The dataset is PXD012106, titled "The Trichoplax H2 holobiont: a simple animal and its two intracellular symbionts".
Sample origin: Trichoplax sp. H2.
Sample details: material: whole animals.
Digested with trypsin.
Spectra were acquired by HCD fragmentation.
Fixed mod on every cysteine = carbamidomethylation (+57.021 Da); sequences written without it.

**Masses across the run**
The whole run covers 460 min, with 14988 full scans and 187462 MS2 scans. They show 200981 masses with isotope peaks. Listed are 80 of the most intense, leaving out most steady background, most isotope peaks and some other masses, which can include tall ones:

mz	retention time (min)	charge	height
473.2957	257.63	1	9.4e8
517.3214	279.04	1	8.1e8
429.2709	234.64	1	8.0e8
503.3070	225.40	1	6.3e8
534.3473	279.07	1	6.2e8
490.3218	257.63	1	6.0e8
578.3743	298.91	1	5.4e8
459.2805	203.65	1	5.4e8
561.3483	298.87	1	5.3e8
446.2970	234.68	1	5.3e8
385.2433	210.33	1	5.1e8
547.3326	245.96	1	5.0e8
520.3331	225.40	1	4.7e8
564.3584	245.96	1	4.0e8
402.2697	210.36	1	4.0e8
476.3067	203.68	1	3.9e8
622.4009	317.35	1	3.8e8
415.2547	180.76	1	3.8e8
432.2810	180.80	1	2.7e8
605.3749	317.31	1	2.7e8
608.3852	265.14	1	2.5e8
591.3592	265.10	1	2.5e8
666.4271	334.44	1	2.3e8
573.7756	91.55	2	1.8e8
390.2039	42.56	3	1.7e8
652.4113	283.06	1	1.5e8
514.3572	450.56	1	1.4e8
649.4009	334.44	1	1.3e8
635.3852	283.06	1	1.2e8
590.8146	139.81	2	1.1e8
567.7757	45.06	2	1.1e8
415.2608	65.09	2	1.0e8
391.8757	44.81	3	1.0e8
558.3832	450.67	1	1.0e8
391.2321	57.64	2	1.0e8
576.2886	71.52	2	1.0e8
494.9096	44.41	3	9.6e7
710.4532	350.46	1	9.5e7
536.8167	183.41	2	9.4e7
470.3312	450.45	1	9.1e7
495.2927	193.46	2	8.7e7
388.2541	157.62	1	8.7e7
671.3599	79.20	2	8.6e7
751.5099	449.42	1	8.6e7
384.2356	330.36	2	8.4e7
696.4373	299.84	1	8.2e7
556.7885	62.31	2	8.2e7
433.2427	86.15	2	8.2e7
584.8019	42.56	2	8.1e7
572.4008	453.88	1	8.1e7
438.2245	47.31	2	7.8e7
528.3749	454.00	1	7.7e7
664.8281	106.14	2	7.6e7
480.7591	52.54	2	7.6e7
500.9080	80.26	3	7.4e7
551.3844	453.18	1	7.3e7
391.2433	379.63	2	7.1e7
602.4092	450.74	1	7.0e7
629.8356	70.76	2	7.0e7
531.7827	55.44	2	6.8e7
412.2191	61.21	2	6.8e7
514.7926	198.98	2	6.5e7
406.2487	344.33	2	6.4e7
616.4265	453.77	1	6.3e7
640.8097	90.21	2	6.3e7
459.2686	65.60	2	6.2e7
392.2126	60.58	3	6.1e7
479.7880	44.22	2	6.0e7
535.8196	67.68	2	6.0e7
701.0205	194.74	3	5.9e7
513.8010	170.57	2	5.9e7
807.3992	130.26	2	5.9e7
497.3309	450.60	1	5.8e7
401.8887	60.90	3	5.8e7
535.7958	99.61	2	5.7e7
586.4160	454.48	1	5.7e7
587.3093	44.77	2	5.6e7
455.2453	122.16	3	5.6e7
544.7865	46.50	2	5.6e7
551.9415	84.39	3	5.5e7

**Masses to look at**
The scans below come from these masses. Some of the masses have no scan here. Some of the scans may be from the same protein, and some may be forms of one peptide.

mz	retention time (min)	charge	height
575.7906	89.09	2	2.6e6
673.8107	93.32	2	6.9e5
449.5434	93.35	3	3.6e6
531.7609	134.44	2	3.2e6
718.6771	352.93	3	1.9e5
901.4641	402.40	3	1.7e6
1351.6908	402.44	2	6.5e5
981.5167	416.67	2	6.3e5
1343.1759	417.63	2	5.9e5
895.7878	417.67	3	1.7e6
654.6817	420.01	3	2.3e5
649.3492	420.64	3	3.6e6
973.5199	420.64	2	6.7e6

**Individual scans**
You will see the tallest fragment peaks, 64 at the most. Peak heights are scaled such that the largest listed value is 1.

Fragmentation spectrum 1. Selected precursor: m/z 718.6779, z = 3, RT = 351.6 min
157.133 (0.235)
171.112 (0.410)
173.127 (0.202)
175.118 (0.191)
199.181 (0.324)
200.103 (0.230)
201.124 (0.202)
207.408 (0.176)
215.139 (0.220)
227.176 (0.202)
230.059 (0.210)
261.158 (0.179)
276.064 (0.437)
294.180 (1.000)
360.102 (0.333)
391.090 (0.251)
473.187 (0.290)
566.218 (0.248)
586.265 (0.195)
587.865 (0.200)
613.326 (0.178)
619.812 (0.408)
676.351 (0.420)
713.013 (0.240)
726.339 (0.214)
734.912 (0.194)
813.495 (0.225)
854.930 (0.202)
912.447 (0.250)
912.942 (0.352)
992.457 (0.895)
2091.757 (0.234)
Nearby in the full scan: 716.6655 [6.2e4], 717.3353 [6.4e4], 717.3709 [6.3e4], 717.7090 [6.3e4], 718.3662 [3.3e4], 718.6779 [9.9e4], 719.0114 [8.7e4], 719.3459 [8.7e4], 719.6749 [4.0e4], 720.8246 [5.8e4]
Proposed sequence: GLCDDELIKVCNENSLFK
Estimated confidence: fairly confident
Source protein: Clathrin heavy chain (TRIADDRAFT_51044, B3SAN9, Trichoplax adhaerens)
Labelled peaks: {"294.180": "y2", "619.812": "y10++", "676.351": "y11++", "854.930": "y14++", "912.447": "y15++", "992.457": "y16++", "171.112": "b2", "173.127": "internal SL-CO", "199.181": "internal LI-CO", "201.124": "internal SL", "227.176": "internal LI", "261.158": "internal LF", "276.064": "internal CD", "360.102": "internal DDE", "391.090": "internal CDD", "473.187": "internal DDEL", "912.942": "y15++ 13C"}

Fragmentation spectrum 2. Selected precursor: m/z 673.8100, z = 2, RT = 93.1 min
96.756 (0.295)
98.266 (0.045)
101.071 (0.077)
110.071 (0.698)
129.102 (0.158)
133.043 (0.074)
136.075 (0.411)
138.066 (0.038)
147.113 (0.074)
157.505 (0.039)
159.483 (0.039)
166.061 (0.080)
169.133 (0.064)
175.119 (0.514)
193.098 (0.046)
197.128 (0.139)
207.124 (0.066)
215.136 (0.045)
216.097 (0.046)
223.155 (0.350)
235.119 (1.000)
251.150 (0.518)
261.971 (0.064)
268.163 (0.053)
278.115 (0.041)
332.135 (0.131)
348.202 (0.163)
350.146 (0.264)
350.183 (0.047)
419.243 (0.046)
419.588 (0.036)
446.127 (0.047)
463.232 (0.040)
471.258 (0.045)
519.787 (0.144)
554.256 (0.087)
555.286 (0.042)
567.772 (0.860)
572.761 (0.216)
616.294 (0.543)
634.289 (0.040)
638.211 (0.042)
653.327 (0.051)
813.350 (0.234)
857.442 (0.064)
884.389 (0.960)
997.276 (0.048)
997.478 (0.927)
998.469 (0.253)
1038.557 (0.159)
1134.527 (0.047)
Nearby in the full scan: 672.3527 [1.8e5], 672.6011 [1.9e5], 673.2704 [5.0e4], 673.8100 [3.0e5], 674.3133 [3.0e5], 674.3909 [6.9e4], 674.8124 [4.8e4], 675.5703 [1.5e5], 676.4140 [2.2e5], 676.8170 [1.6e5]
Proposed sequence: DPHLACVSYER
Estimated confidence: confident
Source protein: Clathrin heavy chain (TRIADDRAFT_51044, B3SAN9, Trichoplax adhaerens)
Labelled peaks: {"175.119": "y1", "554.256": "y4", "653.327": "y5", "813.350": "y6", "884.389": "y7", "997.478": "y8", "1134.527": "y9", "567.772": "y9++", "616.294": "y10++", "350.146": "b3", "463.232": "b4", "332.135": "b3-H2O", "207.124": "internal PH-CO", "223.155": "internal HL-CO", "235.119": "internal PH", "251.150": "internal HL", "348.202": "internal PHL", "419.243": "internal PHLA", "110.071": "imm. H", "133.043": "imm. C(cam)", "136.075": "imm. Y"}

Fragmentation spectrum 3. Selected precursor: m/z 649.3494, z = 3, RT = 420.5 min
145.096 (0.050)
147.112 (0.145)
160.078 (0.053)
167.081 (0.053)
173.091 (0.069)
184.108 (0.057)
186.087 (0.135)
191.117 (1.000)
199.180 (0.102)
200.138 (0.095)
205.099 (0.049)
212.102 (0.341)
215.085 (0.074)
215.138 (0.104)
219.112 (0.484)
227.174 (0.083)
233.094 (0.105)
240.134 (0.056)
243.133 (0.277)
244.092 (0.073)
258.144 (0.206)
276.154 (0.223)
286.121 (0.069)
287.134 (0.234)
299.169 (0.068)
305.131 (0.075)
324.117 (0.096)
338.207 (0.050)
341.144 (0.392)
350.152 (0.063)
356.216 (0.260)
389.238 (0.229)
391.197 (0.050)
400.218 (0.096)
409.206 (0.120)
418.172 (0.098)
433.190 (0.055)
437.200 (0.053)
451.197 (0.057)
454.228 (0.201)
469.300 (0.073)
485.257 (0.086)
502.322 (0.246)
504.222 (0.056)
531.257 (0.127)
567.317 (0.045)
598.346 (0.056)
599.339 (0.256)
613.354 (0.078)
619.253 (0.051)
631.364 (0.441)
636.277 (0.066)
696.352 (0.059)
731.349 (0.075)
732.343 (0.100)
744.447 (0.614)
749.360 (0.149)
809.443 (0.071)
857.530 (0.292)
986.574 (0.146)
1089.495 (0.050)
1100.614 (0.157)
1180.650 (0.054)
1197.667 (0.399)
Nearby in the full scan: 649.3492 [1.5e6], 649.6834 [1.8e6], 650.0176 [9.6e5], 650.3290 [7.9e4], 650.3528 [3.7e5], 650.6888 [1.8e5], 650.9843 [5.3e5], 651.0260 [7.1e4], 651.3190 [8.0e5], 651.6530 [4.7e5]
Proposed sequence: AFMTANLPNELIELLEK
Estimated confidence: confident
Source protein: Clathrin heavy chain (TRIADDRAFT_51044, B3SAN9, Trichoplax adhaerens)
Labelled peaks: {"147.112": "y1", "276.154": "y2", "389.238": "y3", "502.322": "y4", "631.364": "y5", "744.447": "y6", "857.530": "y7", "986.574": "y8", "1100.614": "y9", "1197.667": "y10", "599.339": "y10++", "219.112": "b2", "350.152": "b3", "451.197": "b4", "636.277": "b6", "749.360": "b7", "1089.495": "b10", "258.144": "y2-H2O", "613.354": "y5-H2O", "1180.650": "y10-NH3", "433.190": "b4-H2O", "504.222": "b5-H2O", "619.253": "b6-NH3", "731.349": "b7-H2O", "191.117": "a2", "145.096": "internal TA-CO", "173.091": "internal TA", "184.108": "internal PN-CO", "186.087": "internal AN", "199.180": "internal LI-CO", "205.099": "internal MT-CO", "212.102": "internal PN", "215.085": "internal MT-H2O", "215.138": "internal EL-CO", "227.174": "internal LI", "233.094": "internal MT", "243.133": "internal EL", "244.092": "internal NE", "287.134": "internal TAN", "299.169": "internal ANL", "338.207": "internal ELI-H2O", "341.144": "internal PNE", "356.216": "internal ELI", "400.218": "internal TANL", "418.172": "internal MTAN", "454.228": "internal LPNE", "469.300": "internal LIEL", "485.257": "internal ELIE", "696.352": "internal PNELIE"}

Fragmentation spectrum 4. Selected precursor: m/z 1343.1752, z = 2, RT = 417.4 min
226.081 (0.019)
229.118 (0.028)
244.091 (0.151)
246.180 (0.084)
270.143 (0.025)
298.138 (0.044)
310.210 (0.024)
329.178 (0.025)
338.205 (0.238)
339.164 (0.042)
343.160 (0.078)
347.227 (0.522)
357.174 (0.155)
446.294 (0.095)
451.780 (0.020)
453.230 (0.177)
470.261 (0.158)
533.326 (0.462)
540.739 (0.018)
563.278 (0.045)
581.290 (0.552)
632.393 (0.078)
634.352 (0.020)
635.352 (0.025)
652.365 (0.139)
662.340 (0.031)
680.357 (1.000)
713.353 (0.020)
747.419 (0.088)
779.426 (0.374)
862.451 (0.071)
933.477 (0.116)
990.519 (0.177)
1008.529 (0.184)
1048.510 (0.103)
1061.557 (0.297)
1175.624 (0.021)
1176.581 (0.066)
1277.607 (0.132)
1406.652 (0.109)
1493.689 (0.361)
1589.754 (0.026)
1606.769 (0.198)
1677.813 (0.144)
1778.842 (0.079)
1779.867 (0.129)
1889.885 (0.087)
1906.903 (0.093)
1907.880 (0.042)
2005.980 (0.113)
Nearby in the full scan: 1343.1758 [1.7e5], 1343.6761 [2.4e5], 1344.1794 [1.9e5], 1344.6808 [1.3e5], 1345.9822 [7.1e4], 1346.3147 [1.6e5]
Proposed sequence: (pyro)-QLIDQVVQTALSETQDADDVSVTVK
Estimated confidence: confident
Source protein: Clathrin heavy chain (TRIADDRAFT_51044, B3SAN9, Trichoplax adhaerens)
Labelled peaks: {"246.180": "y2", "347.227": "y3", "446.294": "y4", "533.326": "y5", "632.393": "y6", "747.419": "y7", "862.451": "y8", "933.477": "y9", "1048.510": "y10", "1277.607": "y12", "1406.652": "y13", "1493.689": "y14", "1606.769": "y15", "1677.813": "y16", "1778.842": "y17", "1906.903": "y18", "2005.980": "y19", "338.205": "b3", "453.230": "b4", "581.290": "b5", "680.357": "b6", "779.426": "b7", "1008.529": "b9", "1589.754": "y15-NH3", "1889.885": "y18-NH3", "563.278": "b5-H2O", "662.340": "b6-H2O", "990.519": "b9-H2O", "1061.557": "b10-H2O", "1175.624": "b11-NH3", "310.210": "a3", "652.365": "a6", "229.118": "internal ID", "244.091": "internal DQ", "329.178": "internal VQT", "343.160": "internal DQV", "357.174": "internal IDQ", "470.261": "internal LIDQ"}

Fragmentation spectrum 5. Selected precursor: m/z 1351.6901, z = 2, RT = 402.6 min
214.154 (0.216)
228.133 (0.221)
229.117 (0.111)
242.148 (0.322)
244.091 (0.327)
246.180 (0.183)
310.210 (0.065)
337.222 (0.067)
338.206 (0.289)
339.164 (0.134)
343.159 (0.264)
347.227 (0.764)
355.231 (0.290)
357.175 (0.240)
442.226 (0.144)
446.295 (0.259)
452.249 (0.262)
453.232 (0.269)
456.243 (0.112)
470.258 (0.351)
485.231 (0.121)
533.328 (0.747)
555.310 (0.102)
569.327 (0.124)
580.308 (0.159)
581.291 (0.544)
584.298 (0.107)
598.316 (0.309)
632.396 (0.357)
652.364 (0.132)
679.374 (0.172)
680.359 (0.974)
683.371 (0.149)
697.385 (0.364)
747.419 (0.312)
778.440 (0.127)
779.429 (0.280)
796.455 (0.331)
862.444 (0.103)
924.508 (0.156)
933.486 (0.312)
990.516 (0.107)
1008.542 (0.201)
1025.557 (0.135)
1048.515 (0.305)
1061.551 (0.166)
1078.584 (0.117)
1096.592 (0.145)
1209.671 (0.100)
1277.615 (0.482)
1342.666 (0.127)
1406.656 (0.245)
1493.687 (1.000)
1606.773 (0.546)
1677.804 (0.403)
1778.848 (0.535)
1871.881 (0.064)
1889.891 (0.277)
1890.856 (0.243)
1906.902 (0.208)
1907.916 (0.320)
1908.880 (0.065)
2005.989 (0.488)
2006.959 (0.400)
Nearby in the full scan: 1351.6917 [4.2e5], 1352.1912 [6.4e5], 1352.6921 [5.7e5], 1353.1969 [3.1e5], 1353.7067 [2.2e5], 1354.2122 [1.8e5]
Against scan 4, this peptide measures about 17.03 Da heavier. Shared peaks include scan 4's y12, y13, y14, y15, y16, y17, y18 and y19. Shifted by that mass: scan 4's b3 to 355.231, b4 to 470.258, b5 to 598.316, b6 to 697.385, b7 to 796.455.
Proposed sequence: QLIDQVVQTALSETQDADDVSVTVK
Estimated confidence: confident
Source protein: Clathrin heavy chain (TRIADDRAFT_51044, B3SAN9, Trichoplax adhaerens)
Labelled peaks: {"246.180": "y2", "347.227": "y3", "446.295": "y4", "533.328": "y5", "632.396": "y6", "747.419": "y7", "862.444": "y8", "933.486": "y9", "1048.515": "y10", "1277.615": "y12", "1406.656": "y13", "1493.687": "y14", "1606.773": "y15", "1677.804": "y16", "1778.848": "y17", "1906.902": "y18", "2005.989": "y19", "242.148": "b2", "355.231": "b3", "470.258": "b4", "598.316": "b5", "697.385": "b6", "796.455": "b7", "924.508": "b8", "1025.557": "b9", "1096.592": "b10", "1209.671": "b11", "1889.891": "y18-NH3", "337.222": "b3-H2O", "338.206": "b3-NH3", "452.249": "b4-H2O", "453.232": "b4-NH3", "580.308": "b5-H2O", "581.291": "b5-NH3", "679.374": "b6-H2O", "680.359": "b6-NH3", "778.440": "b7-H2O", "779.429": "b7-NH3", "1078.584": "b10-H2O", "214.154": "a2", "1342.666": "precursor-H2O++", "228.133": "internal QV", "229.117": "internal ID", "244.091": "internal DQ", "343.159": "internal DQV", "357.175": "internal IDQ", "442.226": "internal DQVV", "456.243": "internal IDQV", "1907.916": "y18 13C"}

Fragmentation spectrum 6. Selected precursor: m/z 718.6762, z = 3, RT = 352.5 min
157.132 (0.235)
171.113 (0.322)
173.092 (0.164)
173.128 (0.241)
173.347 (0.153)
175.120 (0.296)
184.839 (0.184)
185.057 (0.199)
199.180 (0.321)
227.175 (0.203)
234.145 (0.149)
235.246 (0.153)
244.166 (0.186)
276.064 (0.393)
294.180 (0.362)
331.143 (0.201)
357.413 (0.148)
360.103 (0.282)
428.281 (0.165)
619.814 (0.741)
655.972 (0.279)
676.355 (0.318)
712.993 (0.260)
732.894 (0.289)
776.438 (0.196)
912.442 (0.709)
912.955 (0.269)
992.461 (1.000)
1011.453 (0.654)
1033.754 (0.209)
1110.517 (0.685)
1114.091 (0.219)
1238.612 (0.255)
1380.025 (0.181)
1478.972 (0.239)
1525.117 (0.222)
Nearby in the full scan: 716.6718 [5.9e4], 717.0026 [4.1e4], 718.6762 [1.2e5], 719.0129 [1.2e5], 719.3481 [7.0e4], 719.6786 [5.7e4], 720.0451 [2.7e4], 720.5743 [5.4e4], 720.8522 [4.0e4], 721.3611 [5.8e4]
Same precursor as scan 1. Recurring here: scan 1's b2, y2, y10++, y11++, y15++ and y16++.
Proposed sequence: GLCDDELIKVCNENSLFK
Estimated confidence: fairly confident
Source protein: Clathrin heavy chain (TRIADDRAFT_51044, B3SAN9, Trichoplax adhaerens)
Labelled peaks: {"294.180": "y2", "1011.453": "y8", "1110.517": "y9", "1238.612": "y10", "619.814": "y10++", "676.355": "y11++", "732.894": "y12++", "912.442": "y15++", "992.461": "y16++", "171.113": "b2", "331.143": "b3", "712.993": "precursor-NH3+++", "199.180": "internal LI-CO", "227.175": "internal LI", "276.064": "internal CD", "360.103": "internal DDE"}

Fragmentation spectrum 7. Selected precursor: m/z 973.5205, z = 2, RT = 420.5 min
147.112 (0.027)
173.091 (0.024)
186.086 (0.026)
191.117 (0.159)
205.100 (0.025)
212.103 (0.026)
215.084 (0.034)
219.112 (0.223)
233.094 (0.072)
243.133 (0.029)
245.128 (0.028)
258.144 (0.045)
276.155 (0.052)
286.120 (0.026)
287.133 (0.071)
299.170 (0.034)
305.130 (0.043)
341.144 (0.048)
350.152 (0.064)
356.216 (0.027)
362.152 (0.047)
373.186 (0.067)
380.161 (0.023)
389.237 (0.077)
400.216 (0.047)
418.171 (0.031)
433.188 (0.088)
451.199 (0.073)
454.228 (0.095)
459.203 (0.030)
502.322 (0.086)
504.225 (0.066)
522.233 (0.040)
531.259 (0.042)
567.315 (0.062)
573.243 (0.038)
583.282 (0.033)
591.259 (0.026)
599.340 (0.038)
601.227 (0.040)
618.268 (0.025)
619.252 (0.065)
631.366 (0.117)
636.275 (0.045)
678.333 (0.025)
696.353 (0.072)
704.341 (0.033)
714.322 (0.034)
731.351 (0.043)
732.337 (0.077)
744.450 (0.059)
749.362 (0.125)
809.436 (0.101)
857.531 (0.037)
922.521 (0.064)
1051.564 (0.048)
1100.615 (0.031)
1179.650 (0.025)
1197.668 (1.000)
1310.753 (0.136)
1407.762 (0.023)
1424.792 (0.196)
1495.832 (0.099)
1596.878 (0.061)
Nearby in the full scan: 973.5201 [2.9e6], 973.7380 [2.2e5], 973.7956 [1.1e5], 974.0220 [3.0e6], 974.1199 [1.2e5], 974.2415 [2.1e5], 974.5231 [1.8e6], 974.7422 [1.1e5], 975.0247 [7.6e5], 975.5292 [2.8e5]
Same neutral mass as scan 3, at another charge and at about the same time. Shared peaks include scan 3's y3, y4, y5, y6, y7, y9, y10 and y10++.
Proposed sequence: AFMTANLPNELIELLEK
Estimated confidence: confident
Source protein: Clathrin heavy chain (TRIADDRAFT_51044, B3SAN9, Trichoplax adhaerens)
Labelled peaks: {"147.112": "y1", "276.155": "y2", "389.237": "y3", "502.322": "y4", "631.366": "y5", "744.450": "y6", "857.531": "y7", "1100.615": "y9", "1197.668": "y10", "599.340": "y10++", "1310.753": "y11", "1424.792": "y12", "1495.832": "y13", "1596.878": "y14", "219.112": "b2", "350.152": "b3", "451.199": "b4", "522.233": "b5", "636.275": "b6", "749.362": "b7", "258.144": "y2-H2O", "1179.650": "y10-H2O", "1407.762": "y12-NH3", "433.188": "b4-H2O", "504.225": "b5-H2O", "618.268": "b6-H2O", "619.252": "b6-NH3", "731.351": "b7-H2O", "732.337": "b7-NH3", "191.117": "a2", "173.091": "internal TA", "186.086": "internal AN", "205.100": "internal MT-CO", "212.103": "internal PN", "215.084": "internal MT-H2O", "233.094": "internal MT", "243.133": "internal EL", "287.133": "internal TAN", "299.170": "internal ANL", "341.144": "internal PNE", "356.216": "internal ELI", "362.152": "internal FMT-H2O", "380.161": "internal FMT", "400.216": "internal TANL", "418.171": "internal MTAN", "454.228": "internal LPNE", "567.315": "internal PNELI", "696.353": "internal PNELIE"}

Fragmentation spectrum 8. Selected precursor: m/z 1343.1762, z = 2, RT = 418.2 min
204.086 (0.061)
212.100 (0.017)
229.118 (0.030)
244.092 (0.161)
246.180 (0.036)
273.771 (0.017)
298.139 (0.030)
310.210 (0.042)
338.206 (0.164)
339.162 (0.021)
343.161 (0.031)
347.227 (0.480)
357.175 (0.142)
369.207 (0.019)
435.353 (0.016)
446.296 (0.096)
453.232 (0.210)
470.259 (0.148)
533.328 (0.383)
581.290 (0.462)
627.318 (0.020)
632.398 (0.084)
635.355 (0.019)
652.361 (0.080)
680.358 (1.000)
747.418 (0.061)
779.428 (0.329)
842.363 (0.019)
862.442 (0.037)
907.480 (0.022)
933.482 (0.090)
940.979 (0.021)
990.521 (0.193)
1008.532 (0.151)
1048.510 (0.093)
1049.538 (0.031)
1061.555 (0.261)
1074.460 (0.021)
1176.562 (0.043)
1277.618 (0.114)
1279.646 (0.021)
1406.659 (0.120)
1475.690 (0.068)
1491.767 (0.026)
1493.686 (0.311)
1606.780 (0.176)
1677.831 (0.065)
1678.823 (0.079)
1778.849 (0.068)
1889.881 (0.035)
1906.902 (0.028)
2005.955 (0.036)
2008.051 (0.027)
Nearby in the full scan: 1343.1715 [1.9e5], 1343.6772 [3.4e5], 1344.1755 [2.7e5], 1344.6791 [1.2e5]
The same precursor as scan 4. Recurring here: that scan's y9, y10, y12, y13, y14, y15, y17 and y18.
Proposed sequence: (pyro)-QLIDQVVQTALSETQDADDVSVTVK
Estimated confidence: confident
Source protein: Clathrin heavy chain (TRIADDRAFT_51044, B3SAN9, Trichoplax adhaerens)
Labelled peaks: {"246.180": "y2", "347.227": "y3", "446.296": "y4", "533.328": "y5", "632.398": "y6", "747.418": "y7", "862.442": "y8", "933.482": "y9", "1048.510": "y10", "1176.562": "y11", "1277.618": "y12", "1406.659": "y13", "1493.686": "y14", "1606.780": "y15", "1778.849": "y17", "1906.902": "y18", "338.206": "b3", "453.232": "b4", "581.290": "b5", "680.358": "b6", "779.428": "b7", "907.480": "b8", "1008.532": "b9", "1475.690": "y14-H2O", "1889.881": "y18-NH3", "990.521": "b9-H2O", "1061.555": "b10-H2O", "1491.767": "b14-H2O", "310.210": "a3", "652.361": "a6", "229.118": "internal ID", "244.092": "internal DQ", "343.161": "internal DQV", "357.175": "internal IDQ", "470.259": "internal LIDQ"}

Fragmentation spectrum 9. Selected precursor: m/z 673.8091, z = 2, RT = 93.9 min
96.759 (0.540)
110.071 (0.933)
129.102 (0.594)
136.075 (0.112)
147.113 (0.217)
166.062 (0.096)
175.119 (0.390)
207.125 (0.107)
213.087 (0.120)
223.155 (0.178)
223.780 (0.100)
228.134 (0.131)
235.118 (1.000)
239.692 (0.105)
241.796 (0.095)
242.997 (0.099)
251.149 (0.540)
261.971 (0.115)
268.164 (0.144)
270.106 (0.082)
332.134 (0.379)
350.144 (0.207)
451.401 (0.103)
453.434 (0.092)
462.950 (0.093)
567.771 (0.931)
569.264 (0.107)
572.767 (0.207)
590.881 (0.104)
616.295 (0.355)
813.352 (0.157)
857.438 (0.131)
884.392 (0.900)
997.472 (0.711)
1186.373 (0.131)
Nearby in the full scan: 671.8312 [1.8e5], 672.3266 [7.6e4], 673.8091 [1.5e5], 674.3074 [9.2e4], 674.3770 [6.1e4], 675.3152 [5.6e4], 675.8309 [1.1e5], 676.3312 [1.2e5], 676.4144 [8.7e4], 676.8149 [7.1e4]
Same precursor as scan 2. The peaks in common include that scan's b3, y1, y6, y7, y8, y9++ and y10++.
Proposed sequence: DPHLACVSYER
Estimated confidence: confident
Source protein: Clathrin heavy chain (TRIADDRAFT_51044, B3SAN9, Trichoplax adhaerens)
Labelled peaks: {"175.119": "y1", "813.352": "y6", "884.392": "y7", "997.472": "y8", "567.771": "y9++", "616.295": "y10++", "213.087": "b2", "350.144": "b3", "332.134": "b3-H2O", "207.125": "internal PH-CO", "223.155": "internal HL-CO", "235.118": "internal PH", "251.149": "internal HL", "110.071": "imm. H", "136.075": "imm. Y"}

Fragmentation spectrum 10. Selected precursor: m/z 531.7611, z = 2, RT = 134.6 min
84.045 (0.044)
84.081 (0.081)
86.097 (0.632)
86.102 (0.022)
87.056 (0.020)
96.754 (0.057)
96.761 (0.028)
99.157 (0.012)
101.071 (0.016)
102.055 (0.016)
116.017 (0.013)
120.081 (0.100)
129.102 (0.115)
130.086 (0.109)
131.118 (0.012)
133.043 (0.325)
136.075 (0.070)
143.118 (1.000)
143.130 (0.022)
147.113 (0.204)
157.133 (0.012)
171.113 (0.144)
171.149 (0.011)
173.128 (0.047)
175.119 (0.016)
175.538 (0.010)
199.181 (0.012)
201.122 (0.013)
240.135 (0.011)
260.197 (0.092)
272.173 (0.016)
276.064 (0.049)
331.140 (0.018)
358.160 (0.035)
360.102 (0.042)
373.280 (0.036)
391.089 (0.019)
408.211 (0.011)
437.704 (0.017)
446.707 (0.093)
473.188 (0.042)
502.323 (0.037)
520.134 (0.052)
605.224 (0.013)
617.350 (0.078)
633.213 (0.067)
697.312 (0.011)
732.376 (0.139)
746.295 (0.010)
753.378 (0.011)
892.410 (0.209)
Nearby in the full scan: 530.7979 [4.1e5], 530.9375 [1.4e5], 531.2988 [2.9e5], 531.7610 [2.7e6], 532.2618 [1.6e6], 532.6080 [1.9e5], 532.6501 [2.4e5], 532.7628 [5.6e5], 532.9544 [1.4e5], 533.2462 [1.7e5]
Compared with scan 6, the neutral mass is about 1091.50 Da lighter. Recurring here: that scan's b2 and b3. Moved by the same mass, divided by the ion's charge: that scan's y10 to 147.113 (y1 here), y16++ to 446.707 (y7++ here).
Proposed sequence: GLCDDELIK
Estimated confidence: confident
Source protein: Clathrin heavy chain (TRIADDRAFT_51044, B3SAN9, Trichoplax adhaerens)
Labelled peaks: {"147.113": "y1", "260.197": "y2", "373.280": "y3", "502.323": "y4", "617.350": "y5", "732.376": "y6", "892.410": "y7", "446.707": "y7++", "171.113": "b2", "331.140": "b3", "129.102": "y1-H2O", "130.086": "y1-NH3", "437.704": "y7-H2O++", "143.118": "a2", "276.064": "internal CD", "358.160": "internal DEL", "360.102": "internal DDE", "391.089": "internal CDD", "473.188": "internal DDEL", "520.134": "internal CDDE", "84.045": "imm. E-H2O", "84.081": "imm. K-NH3", "86.097": "imm. L/I", "102.055": "imm. E", "133.043": "imm. C(cam)"}

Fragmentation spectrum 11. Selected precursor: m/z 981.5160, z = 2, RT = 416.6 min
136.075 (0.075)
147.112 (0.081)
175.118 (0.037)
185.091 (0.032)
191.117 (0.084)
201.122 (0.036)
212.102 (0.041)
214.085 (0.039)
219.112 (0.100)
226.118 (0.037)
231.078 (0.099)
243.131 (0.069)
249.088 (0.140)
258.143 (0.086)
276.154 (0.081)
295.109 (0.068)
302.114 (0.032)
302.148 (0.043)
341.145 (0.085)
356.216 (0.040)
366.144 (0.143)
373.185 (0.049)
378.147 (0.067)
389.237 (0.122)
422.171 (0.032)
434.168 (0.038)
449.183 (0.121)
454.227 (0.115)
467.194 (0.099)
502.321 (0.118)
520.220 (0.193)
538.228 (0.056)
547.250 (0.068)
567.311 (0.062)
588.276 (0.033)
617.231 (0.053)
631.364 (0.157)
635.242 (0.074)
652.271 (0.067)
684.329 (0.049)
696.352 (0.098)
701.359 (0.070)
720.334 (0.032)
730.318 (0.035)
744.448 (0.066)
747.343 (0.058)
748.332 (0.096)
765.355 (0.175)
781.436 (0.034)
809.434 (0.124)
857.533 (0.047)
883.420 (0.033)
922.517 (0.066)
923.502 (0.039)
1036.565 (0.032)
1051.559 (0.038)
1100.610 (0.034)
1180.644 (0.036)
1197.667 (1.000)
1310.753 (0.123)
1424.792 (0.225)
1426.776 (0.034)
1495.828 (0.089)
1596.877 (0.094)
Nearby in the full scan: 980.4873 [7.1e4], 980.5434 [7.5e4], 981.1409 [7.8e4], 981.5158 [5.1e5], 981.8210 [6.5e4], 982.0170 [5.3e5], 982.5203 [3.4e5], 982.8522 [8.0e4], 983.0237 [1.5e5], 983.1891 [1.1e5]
Relative to scan 7, this peptide measures about 15.99 Da heavier. The peaks in common include scan 7's y6, y7, y9, y10, y11, y12, y13 and y14. Moved by the same mass: scan 7's b3 to 366.144, b4 to 467.194, b5 to 538.228, b6 to 652.271, b7 to 765.355.
Proposed sequence: AFM(ox)TANLPNELIELLEK
Estimated confidence: confident
Source protein: Clathrin heavy chain (TRIADDRAFT_51044, B3SAN9, Trichoplax adhaerens)
Labelled peaks: {"147.112": "y1", "276.154": "y2", "389.237": "y3", "502.321": "y4", "631.364": "y5", "744.448": "y6", "857.533": "y7", "1100.610": "y9", "1197.667": "y10", "1310.753": "y11", "1424.792": "y12", "1495.828": "y13", "1596.877": "y14", "219.112": "b2", "366.144": "b3", "467.194": "b4", "538.228": "b5", "652.271": "b6", "765.355": "b7", "258.143": "y2-H2O", "1180.644": "y10-NH3", "302.148": "b3-CH4SO", "449.183": "b4-H2O", "520.220": "b5-H2O", "588.276": "b6-CH4SO", "635.242": "b6-NH3", "701.359": "b7-CH4SO", "747.343": "b7-H2O", "748.332": "b7-NH3", "191.117": "a2", "212.102": "internal PN", "231.078": "internal M(ox)T-H2O", "243.131": "internal EL", "249.088": "internal M(ox)T", "295.109": "internal FM(ox)", "341.145": "internal PNE", "356.216": "internal ELI", "434.168": "internal M(ox)TAN", "454.227": "internal LPNE", "567.311": "internal PNELI", "696.352": "internal PNELIE"}

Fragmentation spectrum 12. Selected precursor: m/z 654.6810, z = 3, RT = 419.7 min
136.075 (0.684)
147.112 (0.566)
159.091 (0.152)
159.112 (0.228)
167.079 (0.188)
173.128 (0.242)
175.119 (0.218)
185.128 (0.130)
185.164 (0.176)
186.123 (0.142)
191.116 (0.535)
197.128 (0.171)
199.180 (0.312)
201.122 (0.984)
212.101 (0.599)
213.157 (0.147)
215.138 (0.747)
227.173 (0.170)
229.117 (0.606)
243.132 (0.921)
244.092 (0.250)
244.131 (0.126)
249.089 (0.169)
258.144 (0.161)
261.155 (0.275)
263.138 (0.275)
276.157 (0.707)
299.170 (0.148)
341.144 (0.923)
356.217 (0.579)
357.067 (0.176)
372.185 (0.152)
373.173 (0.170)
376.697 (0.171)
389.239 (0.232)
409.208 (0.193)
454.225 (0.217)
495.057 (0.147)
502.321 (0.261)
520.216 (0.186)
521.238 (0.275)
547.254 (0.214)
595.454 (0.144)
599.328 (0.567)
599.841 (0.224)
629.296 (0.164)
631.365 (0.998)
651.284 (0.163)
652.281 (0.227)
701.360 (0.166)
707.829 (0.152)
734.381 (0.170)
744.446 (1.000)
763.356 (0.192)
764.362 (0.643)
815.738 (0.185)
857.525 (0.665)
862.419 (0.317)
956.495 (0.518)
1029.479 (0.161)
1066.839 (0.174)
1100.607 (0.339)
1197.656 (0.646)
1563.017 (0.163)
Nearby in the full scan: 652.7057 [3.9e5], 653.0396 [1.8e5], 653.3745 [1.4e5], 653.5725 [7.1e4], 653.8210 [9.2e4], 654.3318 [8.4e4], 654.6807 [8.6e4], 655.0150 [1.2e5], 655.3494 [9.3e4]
Same neutral mass as scan 11, at another charge, but 3 min later. Shared peaks include that scan's y2, y3, y4, y5, y6, y7, y9 and y10.
Proposed sequence: AFM(ox)TANLPNELIELLEK
Estimated confidence: confident
Source protein: Clathrin heavy chain (TRIADDRAFT_51044, B3SAN9, Trichoplax adhaerens)
Labelled peaks: {"147.112": "y1", "276.157": "y2", "389.239": "y3", "502.321": "y4", "631.365": "y5", "744.446": "y6", "857.525": "y7", "1100.607": "y9", "1197.656": "y10", "599.328": "y10++", "652.281": "b6", "862.419": "b8", "258.144": "y2-H2O", "520.216": "b5-H2O", "701.360": "b7-CH4SO", "191.116": "a2", "299.170": "internal ANL", "341.144": "internal PNE", "356.217": "internal ELI", "454.225": "internal LPNE"}

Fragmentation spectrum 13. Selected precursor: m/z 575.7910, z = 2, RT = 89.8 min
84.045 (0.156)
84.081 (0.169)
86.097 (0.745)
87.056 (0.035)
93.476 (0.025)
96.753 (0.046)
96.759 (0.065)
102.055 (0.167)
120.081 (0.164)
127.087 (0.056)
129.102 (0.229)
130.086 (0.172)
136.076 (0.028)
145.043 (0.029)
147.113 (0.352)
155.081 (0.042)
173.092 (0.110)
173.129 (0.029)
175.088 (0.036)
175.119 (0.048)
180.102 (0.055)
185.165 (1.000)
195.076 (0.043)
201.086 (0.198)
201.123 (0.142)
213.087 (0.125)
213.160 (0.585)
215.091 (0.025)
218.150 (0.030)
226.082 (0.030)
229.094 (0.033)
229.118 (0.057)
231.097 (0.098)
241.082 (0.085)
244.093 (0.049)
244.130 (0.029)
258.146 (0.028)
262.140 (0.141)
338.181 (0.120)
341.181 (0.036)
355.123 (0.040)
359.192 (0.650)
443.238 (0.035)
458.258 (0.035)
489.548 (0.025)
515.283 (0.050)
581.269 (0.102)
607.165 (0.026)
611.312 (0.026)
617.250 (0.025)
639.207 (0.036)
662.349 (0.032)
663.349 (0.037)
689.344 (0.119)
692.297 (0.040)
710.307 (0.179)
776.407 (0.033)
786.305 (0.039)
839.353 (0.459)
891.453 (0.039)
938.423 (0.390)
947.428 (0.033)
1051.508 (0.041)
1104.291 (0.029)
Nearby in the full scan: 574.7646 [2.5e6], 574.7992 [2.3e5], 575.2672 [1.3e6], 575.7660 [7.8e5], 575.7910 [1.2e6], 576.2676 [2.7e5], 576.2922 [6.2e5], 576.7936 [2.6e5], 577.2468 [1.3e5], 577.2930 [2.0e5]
Proposed sequence: VLVEENEYR
Estimated confidence: confident
Source protein: Clathrin heavy chain (TRIADDRAFT_51044, B3SAN9, Trichoplax adhaerens)
Labelled peaks: {"175.119": "y1", "338.181": "y2", "581.269": "y4", "710.307": "y5", "839.353": "y6", "938.423": "y7", "1051.508": "y8", "213.160": "b2", "692.297": "y5-H2O", "185.165": "a2", "201.123": "internal VE-CO", "226.082": "internal EN-H2O", "229.118": "internal VE", "244.093": "internal EN", "84.045": "imm. E-H2O", "86.097": "imm. L/I", "87.056": "imm. N", "102.055": "imm. E", "136.076": "imm. Y"}

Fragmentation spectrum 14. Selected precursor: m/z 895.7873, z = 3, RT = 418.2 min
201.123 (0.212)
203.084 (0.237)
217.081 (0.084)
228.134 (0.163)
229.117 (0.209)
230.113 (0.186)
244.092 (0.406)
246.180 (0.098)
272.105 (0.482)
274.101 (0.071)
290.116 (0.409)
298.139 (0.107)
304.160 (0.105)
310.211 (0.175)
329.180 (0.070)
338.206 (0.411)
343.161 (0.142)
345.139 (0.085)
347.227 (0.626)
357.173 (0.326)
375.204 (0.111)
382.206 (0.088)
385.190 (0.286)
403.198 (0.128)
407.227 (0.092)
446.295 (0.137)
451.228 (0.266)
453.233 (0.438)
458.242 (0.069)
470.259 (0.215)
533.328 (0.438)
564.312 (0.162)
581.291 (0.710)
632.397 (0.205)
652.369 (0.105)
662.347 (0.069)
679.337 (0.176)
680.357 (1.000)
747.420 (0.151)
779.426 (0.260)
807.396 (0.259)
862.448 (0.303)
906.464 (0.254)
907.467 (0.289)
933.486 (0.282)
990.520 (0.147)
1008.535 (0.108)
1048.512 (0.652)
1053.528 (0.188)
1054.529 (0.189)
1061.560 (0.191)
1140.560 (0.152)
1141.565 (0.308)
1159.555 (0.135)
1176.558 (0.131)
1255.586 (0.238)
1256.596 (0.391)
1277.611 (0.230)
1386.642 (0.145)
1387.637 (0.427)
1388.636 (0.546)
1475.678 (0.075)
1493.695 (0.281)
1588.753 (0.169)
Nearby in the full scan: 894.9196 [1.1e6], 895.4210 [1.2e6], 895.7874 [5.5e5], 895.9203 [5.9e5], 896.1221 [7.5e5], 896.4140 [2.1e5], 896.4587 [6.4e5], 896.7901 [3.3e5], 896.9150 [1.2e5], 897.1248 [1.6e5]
Same neutral mass as scan 8, at another charge and at about the same time. The peaks in common include that scan's y5, y6, y7, y8, y9, y10, y12 and y14.
Proposed sequence: (pyro)-QLIDQVVQTALSETQDADDVSVTVK
Estimated confidence: confident
Source protein: Clathrin heavy chain (TRIADDRAFT_51044, B3SAN9, Trichoplax adhaerens)
Labelled peaks: {"246.180": "y2", "347.227": "y3", "446.295": "y4", "533.328": "y5", "632.397": "y6", "747.420": "y7", "862.448": "y8", "933.486": "y9", "1048.512": "y10", "1277.611": "y12", "1493.695": "y14", "338.206": "b3", "453.233": "b4", "581.291": "b5", "680.357": "b6", "779.426": "b7", "1008.535": "b9", "458.242": "y9-H2O++", "1475.678": "y14-H2O", "1588.753": "y15-H2O", "662.347": "b6-H2O", "990.520": "b9-H2O", "1061.560": "b10-H2O", "310.211": "a3", "652.369": "a6", "201.123": "internal LS", "217.081": "internal SE", "228.134": "internal QV", "229.117": "internal ID", "230.113": "internal QT", "244.092": "internal DQ", "329.180": "internal VQT", "343.161": "internal DQV", "345.139": "internal TQD", "357.173": "internal IDQ", "470.259": "internal LIDQ"}

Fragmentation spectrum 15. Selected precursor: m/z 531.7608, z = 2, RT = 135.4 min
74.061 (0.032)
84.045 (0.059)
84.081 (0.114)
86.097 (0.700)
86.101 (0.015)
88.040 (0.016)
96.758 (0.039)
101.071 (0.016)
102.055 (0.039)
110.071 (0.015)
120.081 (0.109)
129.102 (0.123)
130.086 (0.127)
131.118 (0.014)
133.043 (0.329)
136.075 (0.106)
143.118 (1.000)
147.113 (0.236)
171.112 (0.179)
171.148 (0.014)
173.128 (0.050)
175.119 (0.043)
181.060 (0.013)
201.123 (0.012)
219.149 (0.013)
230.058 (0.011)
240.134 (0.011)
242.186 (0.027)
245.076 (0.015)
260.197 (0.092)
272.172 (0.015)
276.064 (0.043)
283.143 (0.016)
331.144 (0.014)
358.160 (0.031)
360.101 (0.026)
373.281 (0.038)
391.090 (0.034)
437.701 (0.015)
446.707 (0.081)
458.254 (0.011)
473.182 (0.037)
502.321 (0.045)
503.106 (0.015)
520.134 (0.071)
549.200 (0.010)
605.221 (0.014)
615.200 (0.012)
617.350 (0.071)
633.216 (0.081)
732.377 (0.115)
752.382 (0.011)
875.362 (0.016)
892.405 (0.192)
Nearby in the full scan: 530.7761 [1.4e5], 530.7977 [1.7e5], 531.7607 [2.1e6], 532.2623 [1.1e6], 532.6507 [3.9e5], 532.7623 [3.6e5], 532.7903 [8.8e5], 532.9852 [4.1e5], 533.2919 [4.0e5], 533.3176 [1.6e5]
The same precursor as scan 10. Recurring here: scan 10's y1, y2, y3, y4, y5, y6, y7 and y7++.
Proposed sequence: GLCDDELIK
Estimated confidence: confident
Source protein: Clathrin heavy chain (TRIADDRAFT_51044, B3SAN9, Trichoplax adhaerens)
Labelled peaks: {"147.113": "y1", "260.197": "y2", "373.281": "y3", "502.321": "y4", "617.350": "y5", "732.377": "y6", "892.405": "y7", "446.707": "y7++", "171.112": "b2", "331.144": "b3", "129.102": "y1-H2O", "130.086": "y1-NH3", "242.186": "y2-H2O", "437.701": "y7-H2O++", "143.118": "a2", "245.076": "internal DE", "276.064": "internal CD", "358.160": "internal DEL", "360.101": "internal DDE", "391.090": "internal CDD", "520.134": "internal CDDE", "84.045": "imm. E-H2O", "84.081": "imm. K-NH3", "86.097": "imm. L/I", "88.040": "imm. D", "102.055": "imm. E", "133.043": "imm. C(cam)"}

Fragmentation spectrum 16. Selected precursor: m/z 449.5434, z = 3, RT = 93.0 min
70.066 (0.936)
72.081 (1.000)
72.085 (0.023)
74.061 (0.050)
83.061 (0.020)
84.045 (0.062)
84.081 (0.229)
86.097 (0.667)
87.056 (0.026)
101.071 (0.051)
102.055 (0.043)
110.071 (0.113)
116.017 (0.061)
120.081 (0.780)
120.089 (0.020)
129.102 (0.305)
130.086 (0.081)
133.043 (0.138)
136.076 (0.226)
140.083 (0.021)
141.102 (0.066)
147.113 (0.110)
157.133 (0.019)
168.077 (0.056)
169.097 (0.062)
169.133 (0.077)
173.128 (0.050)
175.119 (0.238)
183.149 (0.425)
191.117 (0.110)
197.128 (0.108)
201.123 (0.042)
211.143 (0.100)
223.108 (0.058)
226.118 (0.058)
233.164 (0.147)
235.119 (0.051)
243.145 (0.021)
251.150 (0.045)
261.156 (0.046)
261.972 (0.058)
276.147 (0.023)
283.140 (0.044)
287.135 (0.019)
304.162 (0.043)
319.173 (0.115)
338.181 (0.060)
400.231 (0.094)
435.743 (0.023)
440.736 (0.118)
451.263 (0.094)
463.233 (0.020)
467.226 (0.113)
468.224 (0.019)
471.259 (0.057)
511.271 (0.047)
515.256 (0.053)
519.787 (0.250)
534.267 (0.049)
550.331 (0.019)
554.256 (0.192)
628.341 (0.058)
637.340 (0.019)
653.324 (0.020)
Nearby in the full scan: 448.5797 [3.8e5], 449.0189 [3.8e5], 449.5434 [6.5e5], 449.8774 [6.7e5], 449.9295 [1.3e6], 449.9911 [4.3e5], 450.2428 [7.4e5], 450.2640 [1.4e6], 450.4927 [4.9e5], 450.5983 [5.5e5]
The same neutral mass as scan 2, at another charge and at about the same time. The peaks in common include that scan's b4, y1, y4 and y5.
Proposed sequence: DPHLACVSYER
Estimated confidence: confident
Source protein: Clathrin heavy chain (TRIADDRAFT_51044, B3SAN9, Trichoplax adhaerens)
Labelled peaks: {"175.119": "y1", "304.162": "y2", "467.226": "y3", "554.256": "y4", "653.324": "y5", "463.233": "b4", "534.267": "b5", "287.135": "y2-NH3", "235.119": "internal PH", "251.150": "internal HL", "70.066": "imm. P", "72.081": "imm. V", "84.045": "imm. E-H2O", "86.097": "imm. L/I", "102.055": "imm. E", "110.071": "imm. H", "133.043": "imm. C(cam)", "136.076": "imm. Y"}

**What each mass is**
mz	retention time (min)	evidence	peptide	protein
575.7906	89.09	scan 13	VLVEENEYR	Clathrin heavy chain (B3SAN9)
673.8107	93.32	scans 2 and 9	DPHLACVSYER	Clathrin heavy chain (B3SAN9)
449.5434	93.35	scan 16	DPHLACVSYER	Clathrin heavy chain (B3SAN9)
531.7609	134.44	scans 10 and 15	GLCDDELIK	Clathrin heavy chain (B3SAN9)
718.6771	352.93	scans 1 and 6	GLCDDELIKVCNENSLFK	Clathrin heavy chain (B3SAN9)
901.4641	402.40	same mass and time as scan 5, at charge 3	QLIDQVVQTALSETQDADDVSVTVK	Clathrin heavy chain (B3SAN9)
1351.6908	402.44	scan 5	QLIDQVVQTALSETQDADDVSVTVK	Clathrin heavy chain (B3SAN9)
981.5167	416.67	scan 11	AFM(ox)TANLPNELIELLEK	Clathrin heavy chain (B3SAN9)
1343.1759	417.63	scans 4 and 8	(pyro)-QLIDQVVQTALSETQDADDVSVTVK	Clathrin heavy chain (B3SAN9)
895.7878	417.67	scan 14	(pyro)-QLIDQVVQTALSETQDADDVSVTVK	Clathrin heavy chain (B3SAN9)
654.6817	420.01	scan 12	AFM(ox)TANLPNELIELLEK	Clathrin heavy chain (B3SAN9)
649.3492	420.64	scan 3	AFMTANLPNELIELLEK	Clathrin heavy chain (B3SAN9)
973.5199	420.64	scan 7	AFMTANLPNELIELLEK	Clathrin heavy chain (B3SAN9)

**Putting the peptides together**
- Scans 1, 2, 3, 4, 5, 6, 7, 8, 9, 10, 11, 12, 13, 14, 15 and 16: 6 peptides of Clathrin heavy chain (TRIADDRAFT_51044, B3SAN9, Trichoplax adhaerens). These scans cover residues 915-943, 961-969 and 971-1012 of its 1690 residues.